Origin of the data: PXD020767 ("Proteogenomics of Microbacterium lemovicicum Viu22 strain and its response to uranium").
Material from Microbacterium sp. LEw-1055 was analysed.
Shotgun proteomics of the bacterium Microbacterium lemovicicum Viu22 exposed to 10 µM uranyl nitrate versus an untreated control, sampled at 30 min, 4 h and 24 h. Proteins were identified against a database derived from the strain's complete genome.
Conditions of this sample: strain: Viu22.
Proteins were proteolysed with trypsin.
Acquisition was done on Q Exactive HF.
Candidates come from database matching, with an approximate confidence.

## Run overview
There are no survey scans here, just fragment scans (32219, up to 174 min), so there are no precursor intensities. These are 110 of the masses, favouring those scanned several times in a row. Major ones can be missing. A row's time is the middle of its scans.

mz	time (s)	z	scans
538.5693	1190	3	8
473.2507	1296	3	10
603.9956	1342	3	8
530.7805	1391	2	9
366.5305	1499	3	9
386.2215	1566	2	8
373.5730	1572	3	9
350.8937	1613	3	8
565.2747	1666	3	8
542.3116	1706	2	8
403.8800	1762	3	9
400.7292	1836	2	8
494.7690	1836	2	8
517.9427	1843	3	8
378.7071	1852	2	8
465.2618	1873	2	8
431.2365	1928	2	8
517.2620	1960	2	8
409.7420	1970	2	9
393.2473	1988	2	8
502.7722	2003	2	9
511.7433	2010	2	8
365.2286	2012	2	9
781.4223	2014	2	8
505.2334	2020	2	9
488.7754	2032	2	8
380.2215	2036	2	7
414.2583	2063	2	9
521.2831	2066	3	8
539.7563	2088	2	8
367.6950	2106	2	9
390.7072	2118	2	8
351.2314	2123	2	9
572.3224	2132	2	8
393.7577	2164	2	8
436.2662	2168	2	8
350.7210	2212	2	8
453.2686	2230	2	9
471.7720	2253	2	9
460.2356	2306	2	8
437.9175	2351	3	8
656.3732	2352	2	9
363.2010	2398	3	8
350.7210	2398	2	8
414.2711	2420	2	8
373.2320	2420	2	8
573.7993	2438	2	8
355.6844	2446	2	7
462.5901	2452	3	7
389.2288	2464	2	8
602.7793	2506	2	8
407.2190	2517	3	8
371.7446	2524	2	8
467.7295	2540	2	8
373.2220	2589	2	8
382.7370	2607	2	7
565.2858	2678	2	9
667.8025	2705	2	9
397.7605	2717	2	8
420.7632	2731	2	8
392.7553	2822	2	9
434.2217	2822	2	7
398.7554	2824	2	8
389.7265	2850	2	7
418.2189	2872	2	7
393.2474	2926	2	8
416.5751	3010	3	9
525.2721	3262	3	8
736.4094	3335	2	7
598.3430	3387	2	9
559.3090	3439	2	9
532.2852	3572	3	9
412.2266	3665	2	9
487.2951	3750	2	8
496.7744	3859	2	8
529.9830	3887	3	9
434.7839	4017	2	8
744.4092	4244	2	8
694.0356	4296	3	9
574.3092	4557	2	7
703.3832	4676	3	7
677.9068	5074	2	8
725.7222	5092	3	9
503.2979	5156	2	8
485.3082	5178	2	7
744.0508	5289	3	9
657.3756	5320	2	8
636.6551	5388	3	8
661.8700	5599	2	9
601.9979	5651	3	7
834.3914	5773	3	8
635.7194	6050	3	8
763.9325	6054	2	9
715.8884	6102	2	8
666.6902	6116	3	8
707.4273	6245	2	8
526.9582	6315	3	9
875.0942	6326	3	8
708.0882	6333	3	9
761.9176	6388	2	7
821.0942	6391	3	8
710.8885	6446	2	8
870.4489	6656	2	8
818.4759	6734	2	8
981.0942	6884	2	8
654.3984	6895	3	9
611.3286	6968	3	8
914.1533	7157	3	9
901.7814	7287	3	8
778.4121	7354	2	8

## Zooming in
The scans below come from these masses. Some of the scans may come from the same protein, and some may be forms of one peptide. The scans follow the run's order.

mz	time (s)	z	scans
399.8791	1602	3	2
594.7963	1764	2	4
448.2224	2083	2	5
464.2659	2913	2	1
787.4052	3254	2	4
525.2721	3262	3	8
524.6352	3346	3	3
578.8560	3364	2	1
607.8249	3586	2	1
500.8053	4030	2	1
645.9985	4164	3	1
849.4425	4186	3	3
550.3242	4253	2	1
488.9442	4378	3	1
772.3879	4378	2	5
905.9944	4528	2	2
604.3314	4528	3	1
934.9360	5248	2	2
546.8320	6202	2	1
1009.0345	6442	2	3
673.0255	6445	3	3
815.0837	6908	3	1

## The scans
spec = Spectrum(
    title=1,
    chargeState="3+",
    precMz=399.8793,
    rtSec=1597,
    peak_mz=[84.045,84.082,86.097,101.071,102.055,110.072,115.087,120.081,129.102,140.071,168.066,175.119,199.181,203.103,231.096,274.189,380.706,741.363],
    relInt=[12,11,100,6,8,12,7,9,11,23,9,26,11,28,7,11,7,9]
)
Peak labels: Imm-E-H2O at 84.045, Imm-L/I at 86.097, Imm-Q at 101.071, Imm-E at 102.055, Imm-H at 110.072, y1 at 175.119, a2 at 203.103, b2 at 231.096, y2 at 274.189, y6 at 741.363
Top hit: TEILSDQHVR - 90%

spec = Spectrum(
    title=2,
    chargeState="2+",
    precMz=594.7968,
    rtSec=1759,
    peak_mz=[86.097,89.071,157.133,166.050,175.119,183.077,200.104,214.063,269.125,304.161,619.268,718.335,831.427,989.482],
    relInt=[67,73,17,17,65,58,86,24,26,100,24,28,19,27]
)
Peak labels: Imm-L/I at 86.097, y1 at 175.119, b2-NH3 at 183.077, b2 at 200.104, b3-H2O at 269.125, y2 at 304.161, y5 at 619.268, y6 at 718.335, y7 at 831.427, y9 at 989.482
Top hit: AQSALVEADER - 99%

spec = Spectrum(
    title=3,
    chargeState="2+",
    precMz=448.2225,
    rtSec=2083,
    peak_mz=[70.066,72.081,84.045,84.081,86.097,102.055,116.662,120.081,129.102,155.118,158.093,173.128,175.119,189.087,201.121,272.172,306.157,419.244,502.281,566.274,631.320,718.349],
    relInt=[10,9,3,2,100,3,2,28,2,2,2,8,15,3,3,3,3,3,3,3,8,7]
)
Peak labels: Imm-E-H2O at 84.045, Imm-L/I at 86.097, Imm-E at 102.055, y1-NH3 at 158.093, a2 at 173.128, y1 at 175.119, b2 at 201.121, y2 at 306.157, y3 at 419.244, y4 at 566.274, y5-CH4SO at 631.320, y6-CH4SO at 718.349
Top hit: LSEM[Oxidation]IMR - 99%

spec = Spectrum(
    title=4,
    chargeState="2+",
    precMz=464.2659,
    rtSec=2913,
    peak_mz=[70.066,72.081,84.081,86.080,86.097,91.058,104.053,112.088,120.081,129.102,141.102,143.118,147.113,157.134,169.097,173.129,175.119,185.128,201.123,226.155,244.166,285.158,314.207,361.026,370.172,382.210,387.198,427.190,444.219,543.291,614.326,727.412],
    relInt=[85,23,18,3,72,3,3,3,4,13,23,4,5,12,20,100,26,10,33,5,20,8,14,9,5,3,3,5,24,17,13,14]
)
Peak labels: Imm-P at 70.066, Imm-V at 72.081, Imm-L/I at 86.097, Imm-R-NH3 at 112.088, LA-CO internal at 157.134, a2 at 173.129, y1 at 175.119, LA internal at 185.128, b2 at 201.123, b3 at 314.207, y3-NH3 at 370.172, y3 at 387.198, y4-NH3 at 427.190, y4 at 444.219, y5 at 543.291, y6 at 614.326, y7 at 727.412
Top hit: SILAVGPDR - 99%
Protein: Orotidine 5'-phosphate decarboxylase (pyrF, A0A2T7WEA9, Microbacterium testaceum)

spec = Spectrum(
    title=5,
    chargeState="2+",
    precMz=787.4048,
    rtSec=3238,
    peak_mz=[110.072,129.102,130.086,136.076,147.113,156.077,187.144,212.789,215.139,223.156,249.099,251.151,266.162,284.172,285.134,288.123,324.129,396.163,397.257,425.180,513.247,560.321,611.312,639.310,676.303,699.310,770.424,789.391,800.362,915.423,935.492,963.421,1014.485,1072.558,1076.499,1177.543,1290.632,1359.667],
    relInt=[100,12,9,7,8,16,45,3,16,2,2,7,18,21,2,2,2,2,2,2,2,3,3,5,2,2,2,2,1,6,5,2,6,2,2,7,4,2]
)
Peak labels: Imm-H at 110.072, y1-H2O at 129.102, y1-NH3 at 130.086, Imm-Y at 136.076, y1 at 147.113, a2 at 187.144, b2 at 215.139, LH-CO internal at 223.156, LH internal at 251.151, y2-H2O at 266.162, y2 at 284.172, HF internal at 285.134, GEH internal at 324.129, y3 at 397.257, TGEH internal at 425.180, HFEV internal at 513.247, y4 at 560.321, a6 at 611.312, b6 at 639.310, y6-H2O at 770.424, b8 at 915.423, y7 at 935.492, b9 at 1014.485, y8 at 1072.558, b10 at 1177.543, b11 at 1290.632, y11 at 1359.667
Top hit: TLTGEHFEVYLHK - 99%

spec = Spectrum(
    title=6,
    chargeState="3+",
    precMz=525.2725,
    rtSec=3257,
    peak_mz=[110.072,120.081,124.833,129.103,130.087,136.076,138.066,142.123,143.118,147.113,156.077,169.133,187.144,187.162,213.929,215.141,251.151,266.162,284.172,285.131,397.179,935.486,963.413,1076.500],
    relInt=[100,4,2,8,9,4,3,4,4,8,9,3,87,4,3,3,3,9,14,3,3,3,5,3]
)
Same neutral mass as scan 5, at another charge and at about the same time. Shared peaks include that scan's b2, y1, y2 and y7.
Peak labels: Imm-H at 110.072, Imm-F at 120.081, y1-H2O at 129.103, y1-NH3 at 130.087, Imm-Y at 136.076, y1 at 147.113, a2 at 187.144, b2 at 215.141, LH internal at 251.151, y2-H2O at 266.162, y2 at 284.172, y7 at 935.486
Top hit: TLTGEHFEVYLHK - 90%

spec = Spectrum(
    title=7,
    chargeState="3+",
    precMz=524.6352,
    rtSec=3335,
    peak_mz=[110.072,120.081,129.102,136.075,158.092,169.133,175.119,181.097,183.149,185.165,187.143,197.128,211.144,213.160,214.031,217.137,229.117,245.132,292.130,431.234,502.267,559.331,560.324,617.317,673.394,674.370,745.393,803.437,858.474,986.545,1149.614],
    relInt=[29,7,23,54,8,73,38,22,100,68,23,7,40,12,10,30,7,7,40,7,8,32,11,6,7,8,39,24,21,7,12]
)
Peak labels: Imm-Y at 136.075, y1-NH3 at 158.092, y1 at 175.119, a2 at 185.165, b2 at 213.160, y3 at 431.234, PIYQ internal at 502.267, y4 at 559.331, y5 at 674.370, y6 at 745.393, y7 at 858.474, y8 at 986.545, y9 at 1149.614
Top hit: LVPIYQIADKQQR - 99%

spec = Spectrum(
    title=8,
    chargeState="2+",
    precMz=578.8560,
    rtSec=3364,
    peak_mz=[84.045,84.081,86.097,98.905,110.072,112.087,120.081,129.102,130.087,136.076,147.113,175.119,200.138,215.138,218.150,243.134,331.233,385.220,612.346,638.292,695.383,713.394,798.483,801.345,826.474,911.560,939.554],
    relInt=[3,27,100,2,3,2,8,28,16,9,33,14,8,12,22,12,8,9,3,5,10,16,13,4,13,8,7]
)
Peak labels: Imm-K-NH3 at 84.081, Imm-L/I at 86.097, Imm-R-NH3 at 112.087, y1-H2O at 129.102, y1-NH3 at 130.087, y1 at 147.113, y2-H2O at 200.138, TI internal at 215.138, y2 at 218.150, y3 at 331.233, b3 at 385.220, b6 at 612.346, b7-H2O at 695.383, b7 at 713.394, a8 at 798.483, b8 at 826.474, a9 at 911.560, b9 at 939.554
Top hit: RLDGVATILAK - 99%
Protein: Helicase (RSA3_08570, A0A147F7Y0, Microbacterium testaceum)

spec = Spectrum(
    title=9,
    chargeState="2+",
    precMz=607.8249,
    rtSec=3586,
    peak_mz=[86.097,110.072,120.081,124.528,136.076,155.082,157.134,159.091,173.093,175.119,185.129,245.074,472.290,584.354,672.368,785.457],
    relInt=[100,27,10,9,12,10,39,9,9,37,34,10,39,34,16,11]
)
Peak labels: Imm-L/I at 86.097, a2 at 157.134, y1 at 175.119, b2 at 185.129, y4 at 472.290, y6 at 672.368, y7 at 785.457
Top hit: LAEDLAEPLSR via the M+1 peak - 99%

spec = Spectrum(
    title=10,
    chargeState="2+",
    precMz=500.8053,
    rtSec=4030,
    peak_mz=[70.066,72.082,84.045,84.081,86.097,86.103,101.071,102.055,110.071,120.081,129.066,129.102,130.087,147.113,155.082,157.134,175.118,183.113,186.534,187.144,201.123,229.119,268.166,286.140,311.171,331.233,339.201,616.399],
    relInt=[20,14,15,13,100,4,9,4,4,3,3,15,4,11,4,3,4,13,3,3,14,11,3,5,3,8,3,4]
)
Compared with scan 8, the neutral mass is about 156.10 Da lighter. The peaks in common include scan 8's y1 and y3. Shifted by that mass: scan 8's b3 to 229.119 (b2 here).
Peak labels: Imm-V at 72.082, Imm-K-NH3 at 84.081, Imm-L/I at 86.097, y1-H2O at 129.102, y1-NH3 at 130.087, y1 at 147.113, a2 at 201.123, b2 at 229.119, b3 at 286.140, y3 at 331.233, y6 at 616.399
Top hit: LDGVATILAK - 99%
Protein: Helicase (RSA3_08570, A0A147F7Y0, Microbacterium testaceum)

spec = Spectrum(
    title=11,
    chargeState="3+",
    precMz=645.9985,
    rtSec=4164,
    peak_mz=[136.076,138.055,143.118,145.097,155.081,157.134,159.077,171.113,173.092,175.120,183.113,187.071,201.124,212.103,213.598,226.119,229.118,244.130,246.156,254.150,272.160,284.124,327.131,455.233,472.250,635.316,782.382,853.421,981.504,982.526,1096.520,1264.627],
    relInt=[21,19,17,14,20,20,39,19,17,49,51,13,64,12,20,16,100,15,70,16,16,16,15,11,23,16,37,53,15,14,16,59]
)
Peak labels: Imm-Y at 136.076, GL-CO internal at 143.118, AT-CO internal at 145.097, AT-H2O internal at 155.081, TG internal at 159.077, GL internal at 171.113, AT internal at 173.092, y1 at 175.120, DA internal at 187.071, a2 at 201.124, b2 at 229.118, DK internal at 244.130, y2 at 246.156, a3 at 272.160, PAD internal at 284.124, y4 at 472.250, y5 at 635.316, y6 at 782.382, y7 at 853.421, y8 at 981.504, y11 at 1264.627
Top hit: LDATGLTPADKAFYPEAR - 99%
Protein: Helicase (RSA3_08570, A0A147F7Y0, Microbacterium testaceum)

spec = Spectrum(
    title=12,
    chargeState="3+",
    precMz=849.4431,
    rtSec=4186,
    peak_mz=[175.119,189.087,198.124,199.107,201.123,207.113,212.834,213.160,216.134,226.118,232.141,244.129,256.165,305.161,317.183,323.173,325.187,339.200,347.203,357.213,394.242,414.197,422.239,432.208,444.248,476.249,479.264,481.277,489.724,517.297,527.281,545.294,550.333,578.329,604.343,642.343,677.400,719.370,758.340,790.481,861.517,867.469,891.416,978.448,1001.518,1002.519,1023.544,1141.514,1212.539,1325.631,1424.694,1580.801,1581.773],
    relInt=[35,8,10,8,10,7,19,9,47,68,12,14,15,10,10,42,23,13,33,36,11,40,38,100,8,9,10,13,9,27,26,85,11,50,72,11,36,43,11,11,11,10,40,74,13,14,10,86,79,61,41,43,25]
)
Peak labels: y1 at 175.119, b2 at 189.087, PQ-CO internal at 198.124, VL internal at 213.160, SK internal at 216.134, PQ internal at 226.118, KD internal at 244.129, VGV internal at 256.165, b3 at 317.183, PPQ internal at 323.173, PQV internal at 325.187, y3 at 347.203, KDL internal at 357.213, b4-H2O at 414.197, PPQV internal at 422.239, b4 at 432.208, SKDL internal at 444.248, y4 at 476.249, PPQVG internal at 479.264, PQVGV internal at 481.277, y9^2+ at 489.724, a5 at 517.297, b5-H2O at 527.281, b5 at 545.294, PPQVGV internal at 578.329, y5 at 604.343, b6 at 642.343, y6 at 719.370, b8 at 867.469, y8 at 891.416, y9 at 978.448, y19^2+ at 1001.518, b10 at 1023.544, y10 at 1141.514, y11 at 1212.539, y12 at 1325.631, y13 at 1424.694, y15 at 1580.801
Top hit: TSKDLPPQVGVVLAYSGDDKETAR - 99%

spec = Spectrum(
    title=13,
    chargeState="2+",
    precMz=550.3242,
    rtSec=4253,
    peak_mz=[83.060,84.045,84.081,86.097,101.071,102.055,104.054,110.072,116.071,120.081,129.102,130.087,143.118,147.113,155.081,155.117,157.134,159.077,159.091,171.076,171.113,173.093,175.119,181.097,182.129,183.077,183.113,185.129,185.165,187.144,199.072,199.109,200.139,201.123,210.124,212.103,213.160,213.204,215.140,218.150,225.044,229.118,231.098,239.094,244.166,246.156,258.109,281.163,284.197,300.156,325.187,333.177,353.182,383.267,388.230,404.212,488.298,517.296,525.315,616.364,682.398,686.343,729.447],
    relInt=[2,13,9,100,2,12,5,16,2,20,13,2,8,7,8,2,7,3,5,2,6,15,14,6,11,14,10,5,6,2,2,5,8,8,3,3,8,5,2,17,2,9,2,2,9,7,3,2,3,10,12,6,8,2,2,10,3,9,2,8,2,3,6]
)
Peak labels: Imm-E-H2O at 84.045, Imm-K-NH3 at 84.081, Imm-L/I at 86.097, a1 at 102.055, y1-H2O at 129.102, y1-NH3 at 130.087, GL-CO internal at 143.118, y1 at 147.113, IA-CO internal at 157.134, GL internal at 171.113, a2 at 173.093, b2-H2O at 183.077, IA internal at 185.129, LV-CO internal at 185.165, y2-H2O at 200.139, y2-NH3 at 201.123, LV internal at 213.160, y2 at 218.150, b3 at 258.109, GLL internal at 284.197, IAD internal at 300.156, y3 at 333.177, b4-H2O at 353.182, GLLV internal at 383.267, y4 at 404.212, y5 at 517.296, y6 at 616.364, y7 at 729.447
Top hit: EAGLLVIADAK - 99%
Protein: Orotidine 5'-phosphate decarboxylase (pyrF, A0A2T7WEA9, Microbacterium testaceum)

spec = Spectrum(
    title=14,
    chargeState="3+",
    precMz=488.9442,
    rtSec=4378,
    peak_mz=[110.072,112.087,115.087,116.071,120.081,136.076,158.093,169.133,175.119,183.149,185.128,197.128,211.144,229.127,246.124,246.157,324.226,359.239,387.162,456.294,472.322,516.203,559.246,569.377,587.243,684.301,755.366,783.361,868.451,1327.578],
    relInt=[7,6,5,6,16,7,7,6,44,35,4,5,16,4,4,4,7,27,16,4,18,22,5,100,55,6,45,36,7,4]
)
Peak labels: Imm-R-NH3 at 112.087, y1-NH3 at 158.093, PV-CO internal at 169.133, y1 at 175.119, IP-CO internal at 183.149, LA internal at 185.128, PV internal at 197.128, IP internal at 211.144, y2-NH3 at 229.127, y2 at 246.157, IPI internal at 324.226, y3 at 359.239, b3 at 387.162, y4 at 472.322, b4 at 516.203, a5 at 559.246, y5 at 569.377, b5 at 587.243, b6 at 684.301, a7 at 755.366, b7 at 783.361
Top hit: RDDEAPVIPILAR - 99%
Protein: Helicase (RSA3_08570, A0A147F7Y0, Microbacterium testaceum)

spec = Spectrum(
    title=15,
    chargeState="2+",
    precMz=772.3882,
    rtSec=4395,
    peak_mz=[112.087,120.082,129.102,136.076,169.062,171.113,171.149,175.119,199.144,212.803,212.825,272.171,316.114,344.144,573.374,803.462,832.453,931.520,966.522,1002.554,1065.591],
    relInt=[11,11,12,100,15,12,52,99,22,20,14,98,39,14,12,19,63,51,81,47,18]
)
Peak labels: Imm-R-NH3 at 112.087, Imm-Y at 136.076, b2-H2O at 169.062, VV-CO internal at 171.149, y1 at 175.119, VV internal at 199.144, b3 at 316.114, y5 at 573.374, y7 at 803.462, y8 at 966.522, y9 at 1065.591
Top hit: EGEYVYTESVVLR - 99%

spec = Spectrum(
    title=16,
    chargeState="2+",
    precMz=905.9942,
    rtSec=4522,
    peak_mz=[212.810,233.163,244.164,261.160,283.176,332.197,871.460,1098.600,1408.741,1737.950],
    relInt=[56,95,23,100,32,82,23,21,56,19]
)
Peak labels: a2 at 233.163, y2 at 244.164, b2 at 261.160, b3 at 332.197, y9 at 871.460, y12 at 1098.600, y16 at 1408.741
Top hit: FIAAPGGVGGLGNAALSNPK - 90%

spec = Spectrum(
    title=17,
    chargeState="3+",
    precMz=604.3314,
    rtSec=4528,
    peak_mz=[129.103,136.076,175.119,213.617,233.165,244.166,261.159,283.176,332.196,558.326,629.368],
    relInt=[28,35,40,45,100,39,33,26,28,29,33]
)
The same neutral mass as scan 16, in a different charge state and at about the same time. Recurring here: that scan's b2, b3 and y2.
Peak labels: y1-H2O at 129.103, a2 at 233.165, y2 at 244.166, b2 at 261.159, b3 at 332.196, y5 at 558.326, y6 at 629.368
Top hit: FIAAPGGVGGLGNAALSNPK - 90%

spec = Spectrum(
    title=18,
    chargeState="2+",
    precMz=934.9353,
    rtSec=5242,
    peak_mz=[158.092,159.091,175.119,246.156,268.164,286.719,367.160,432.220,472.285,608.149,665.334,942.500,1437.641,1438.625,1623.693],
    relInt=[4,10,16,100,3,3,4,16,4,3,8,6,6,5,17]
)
Peak labels: y1-NH3 at 158.092, y1 at 175.119, y2 at 246.156, b3 at 268.164, y4 at 432.220, b6 at 665.334, b13 at 1437.641, b15 at 1623.693
Top hit: LGPLFDEANTELDADAR + a sodium ion in place of a proton (+21.982 Da) (site open) - 40%

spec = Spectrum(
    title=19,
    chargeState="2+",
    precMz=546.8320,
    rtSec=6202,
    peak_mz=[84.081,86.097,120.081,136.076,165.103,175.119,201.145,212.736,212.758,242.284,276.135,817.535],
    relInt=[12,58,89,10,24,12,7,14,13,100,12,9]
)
Peak labels: Imm-L/I at 86.097, Imm-F at 120.081, y1 at 175.119, b2 at 276.135, y7 at 817.535
Top hit: FQVIAFLVR - 90%
Protein: Helicase (RSA3_08570, A0A147F7Y0, Microbacterium testaceum)

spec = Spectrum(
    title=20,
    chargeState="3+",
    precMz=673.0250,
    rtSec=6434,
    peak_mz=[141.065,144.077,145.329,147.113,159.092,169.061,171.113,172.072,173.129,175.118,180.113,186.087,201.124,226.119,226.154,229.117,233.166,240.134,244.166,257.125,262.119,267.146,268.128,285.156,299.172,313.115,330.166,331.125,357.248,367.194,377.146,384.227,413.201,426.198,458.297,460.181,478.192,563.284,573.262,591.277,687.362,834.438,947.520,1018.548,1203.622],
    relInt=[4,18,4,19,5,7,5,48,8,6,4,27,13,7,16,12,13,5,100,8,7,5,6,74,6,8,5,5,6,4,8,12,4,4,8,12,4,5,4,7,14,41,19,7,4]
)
Peak labels: a2 at 144.077, y1 at 147.113, GL internal at 171.113, b2 at 172.072, SL-CO internal at 173.129, GQ internal at 186.087, SL internal at 201.124, y2-H2O at 226.154, VE internal at 229.117, y2 at 244.166, GQA internal at 257.125, FN internal at 262.119, b3-H2O at 267.146, b3-NH3 at 268.128, b3 at 285.156, LGQ internal at 299.172, NDT-H2O internal at 313.115, VET internal at 330.166, NDT internal at 331.125, y3 at 357.248, b4-NH3 at 367.194, FND internal at 377.146, b4 at 384.227, y4 at 458.297, FNDT internal at 478.192, y6 at 687.362, y7 at 834.438, y8 at 947.520, y9 at 1018.548, y11 at 1203.622
Top hit: NGLVETSLGQAIFNDTLPK - 99%

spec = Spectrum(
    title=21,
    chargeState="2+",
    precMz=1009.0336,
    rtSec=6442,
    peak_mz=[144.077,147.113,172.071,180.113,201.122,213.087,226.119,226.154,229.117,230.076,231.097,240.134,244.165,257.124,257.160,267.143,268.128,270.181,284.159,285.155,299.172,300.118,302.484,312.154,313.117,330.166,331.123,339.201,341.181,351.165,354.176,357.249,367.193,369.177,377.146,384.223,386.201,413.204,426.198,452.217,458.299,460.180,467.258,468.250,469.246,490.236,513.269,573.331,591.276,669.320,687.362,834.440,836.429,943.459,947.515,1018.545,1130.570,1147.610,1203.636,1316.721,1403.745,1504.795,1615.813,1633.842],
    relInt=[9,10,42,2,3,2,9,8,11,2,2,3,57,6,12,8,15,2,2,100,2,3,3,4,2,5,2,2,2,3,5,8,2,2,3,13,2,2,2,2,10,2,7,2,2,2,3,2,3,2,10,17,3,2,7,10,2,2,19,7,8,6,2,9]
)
Same neutral mass as scan 20, in a different charge state and at about the same time. Shared peaks include scan 20's y2, y3, y4, y6, y7, y8, y9 and y11.
Peak labels: a2 at 144.077, y1 at 147.113, b2 at 172.071, SL internal at 201.122, ET-H2O internal at 213.087, y2-H2O at 226.154, VE internal at 229.117, ND internal at 230.076, ET internal at 231.097, y2 at 244.165, GQA internal at 257.124, a3 at 257.160, b3-H2O at 267.143, b3-NH3 at 268.128, GLV internal at 270.181, b3 at 285.155, LGQ internal at 299.172, VET-H2O internal at 312.154, VET internal at 330.166, NDT internal at 331.123, y3 at 357.249, b4-NH3 at 367.193, FND internal at 377.146, b4 at 384.223, SLGQ internal at 386.201, y4 at 458.299, b5 at 513.269, y5 at 573.331, y6 at 687.362, y7 at 834.440, y8 at 947.515, y9 at 1018.545, y11 at 1203.636, y12 at 1316.721, y13 at 1403.745, y14 at 1504.795, y15-H2O at 1615.813, y15 at 1633.842
Top hit: NGLVETSLGQAIFNDTLPK - 99%

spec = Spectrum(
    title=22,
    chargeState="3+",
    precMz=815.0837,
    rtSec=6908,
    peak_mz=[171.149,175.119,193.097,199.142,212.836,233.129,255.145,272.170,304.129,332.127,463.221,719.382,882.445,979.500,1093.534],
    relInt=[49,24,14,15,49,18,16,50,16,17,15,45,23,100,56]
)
Peak labels: a2 at 171.149, y1 at 175.119, b2 at 199.142, y2-NH3 at 255.145, y2 at 272.170, DSFL internal at 463.221, y6 at 719.382, y7 at 882.445, y8 at 979.500, y9 at 1093.534
Top hit: VVDSFLLGAEGYVNPYGNYIPR - 90%

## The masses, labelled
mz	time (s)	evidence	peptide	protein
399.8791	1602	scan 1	TEILSDQHVR	-
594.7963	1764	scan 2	AQSALVEADER	-
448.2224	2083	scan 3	LSEM[Oxidation]IMR	-
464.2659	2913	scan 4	SILAVGPDR	pyrF
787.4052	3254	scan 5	TLTGEHFEVYLHK	-
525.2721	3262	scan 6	TLTGEHFEVYLHK	-
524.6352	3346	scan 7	LVPIYQIADKQQR	-
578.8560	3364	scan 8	RLDGVATILAK	Helicase (A0A147F7Y0)
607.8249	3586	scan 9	LAEDLAEPLSR via the M+1 peak	-
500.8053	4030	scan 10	LDGVATILAK	Helicase (A0A147F7Y0)
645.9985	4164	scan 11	LDATGLTPADKAFYPEAR	Helicase (A0A147F7Y0)
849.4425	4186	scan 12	TSKDLPPQVGVVLAYSGDDKETAR	-
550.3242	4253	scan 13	EAGLLVIADAK	pyrF
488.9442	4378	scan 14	RDDEAPVIPILAR	Helicase (A0A147F7Y0)
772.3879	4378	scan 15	EGEYVYTESVVLR	-
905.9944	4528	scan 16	FIAAPGGVGGLGNAALSNPK	-
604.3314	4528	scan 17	FIAAPGGVGGLGNAALSNPK	-
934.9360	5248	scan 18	LGPLFDEANTELDADAR with a sodium ion in place of a proton (+21.982 Da) (unlocalised) (only a guess)	-
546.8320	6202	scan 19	FQVIAFLVR	Helicase (A0A147F7Y0)
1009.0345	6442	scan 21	NGLVETSLGQAIFNDTLPK	-
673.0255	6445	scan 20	NGLVETSLGQAIFNDTLPK	-
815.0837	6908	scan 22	VVDSFLLGAEGYVNPYGNYIPR	-

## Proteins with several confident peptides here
- Scans 4 and 13: 2 peptides of Orotidine 5'-phosphate decarboxylase (pyrF, A0A2T7WEA9, Microbacterium testaceum). These scans cover residues 87-97 and 260-268 of its 286 residues.
- Scans 8, 10, 11, 14 and 19: 5 peptides of Helicase (RSA3_08570, A0A147F7Y0, Microbacterium testaceum). These scans cover residues 23-35, 57-65, 88-98 and 417-434 of its 719 residues.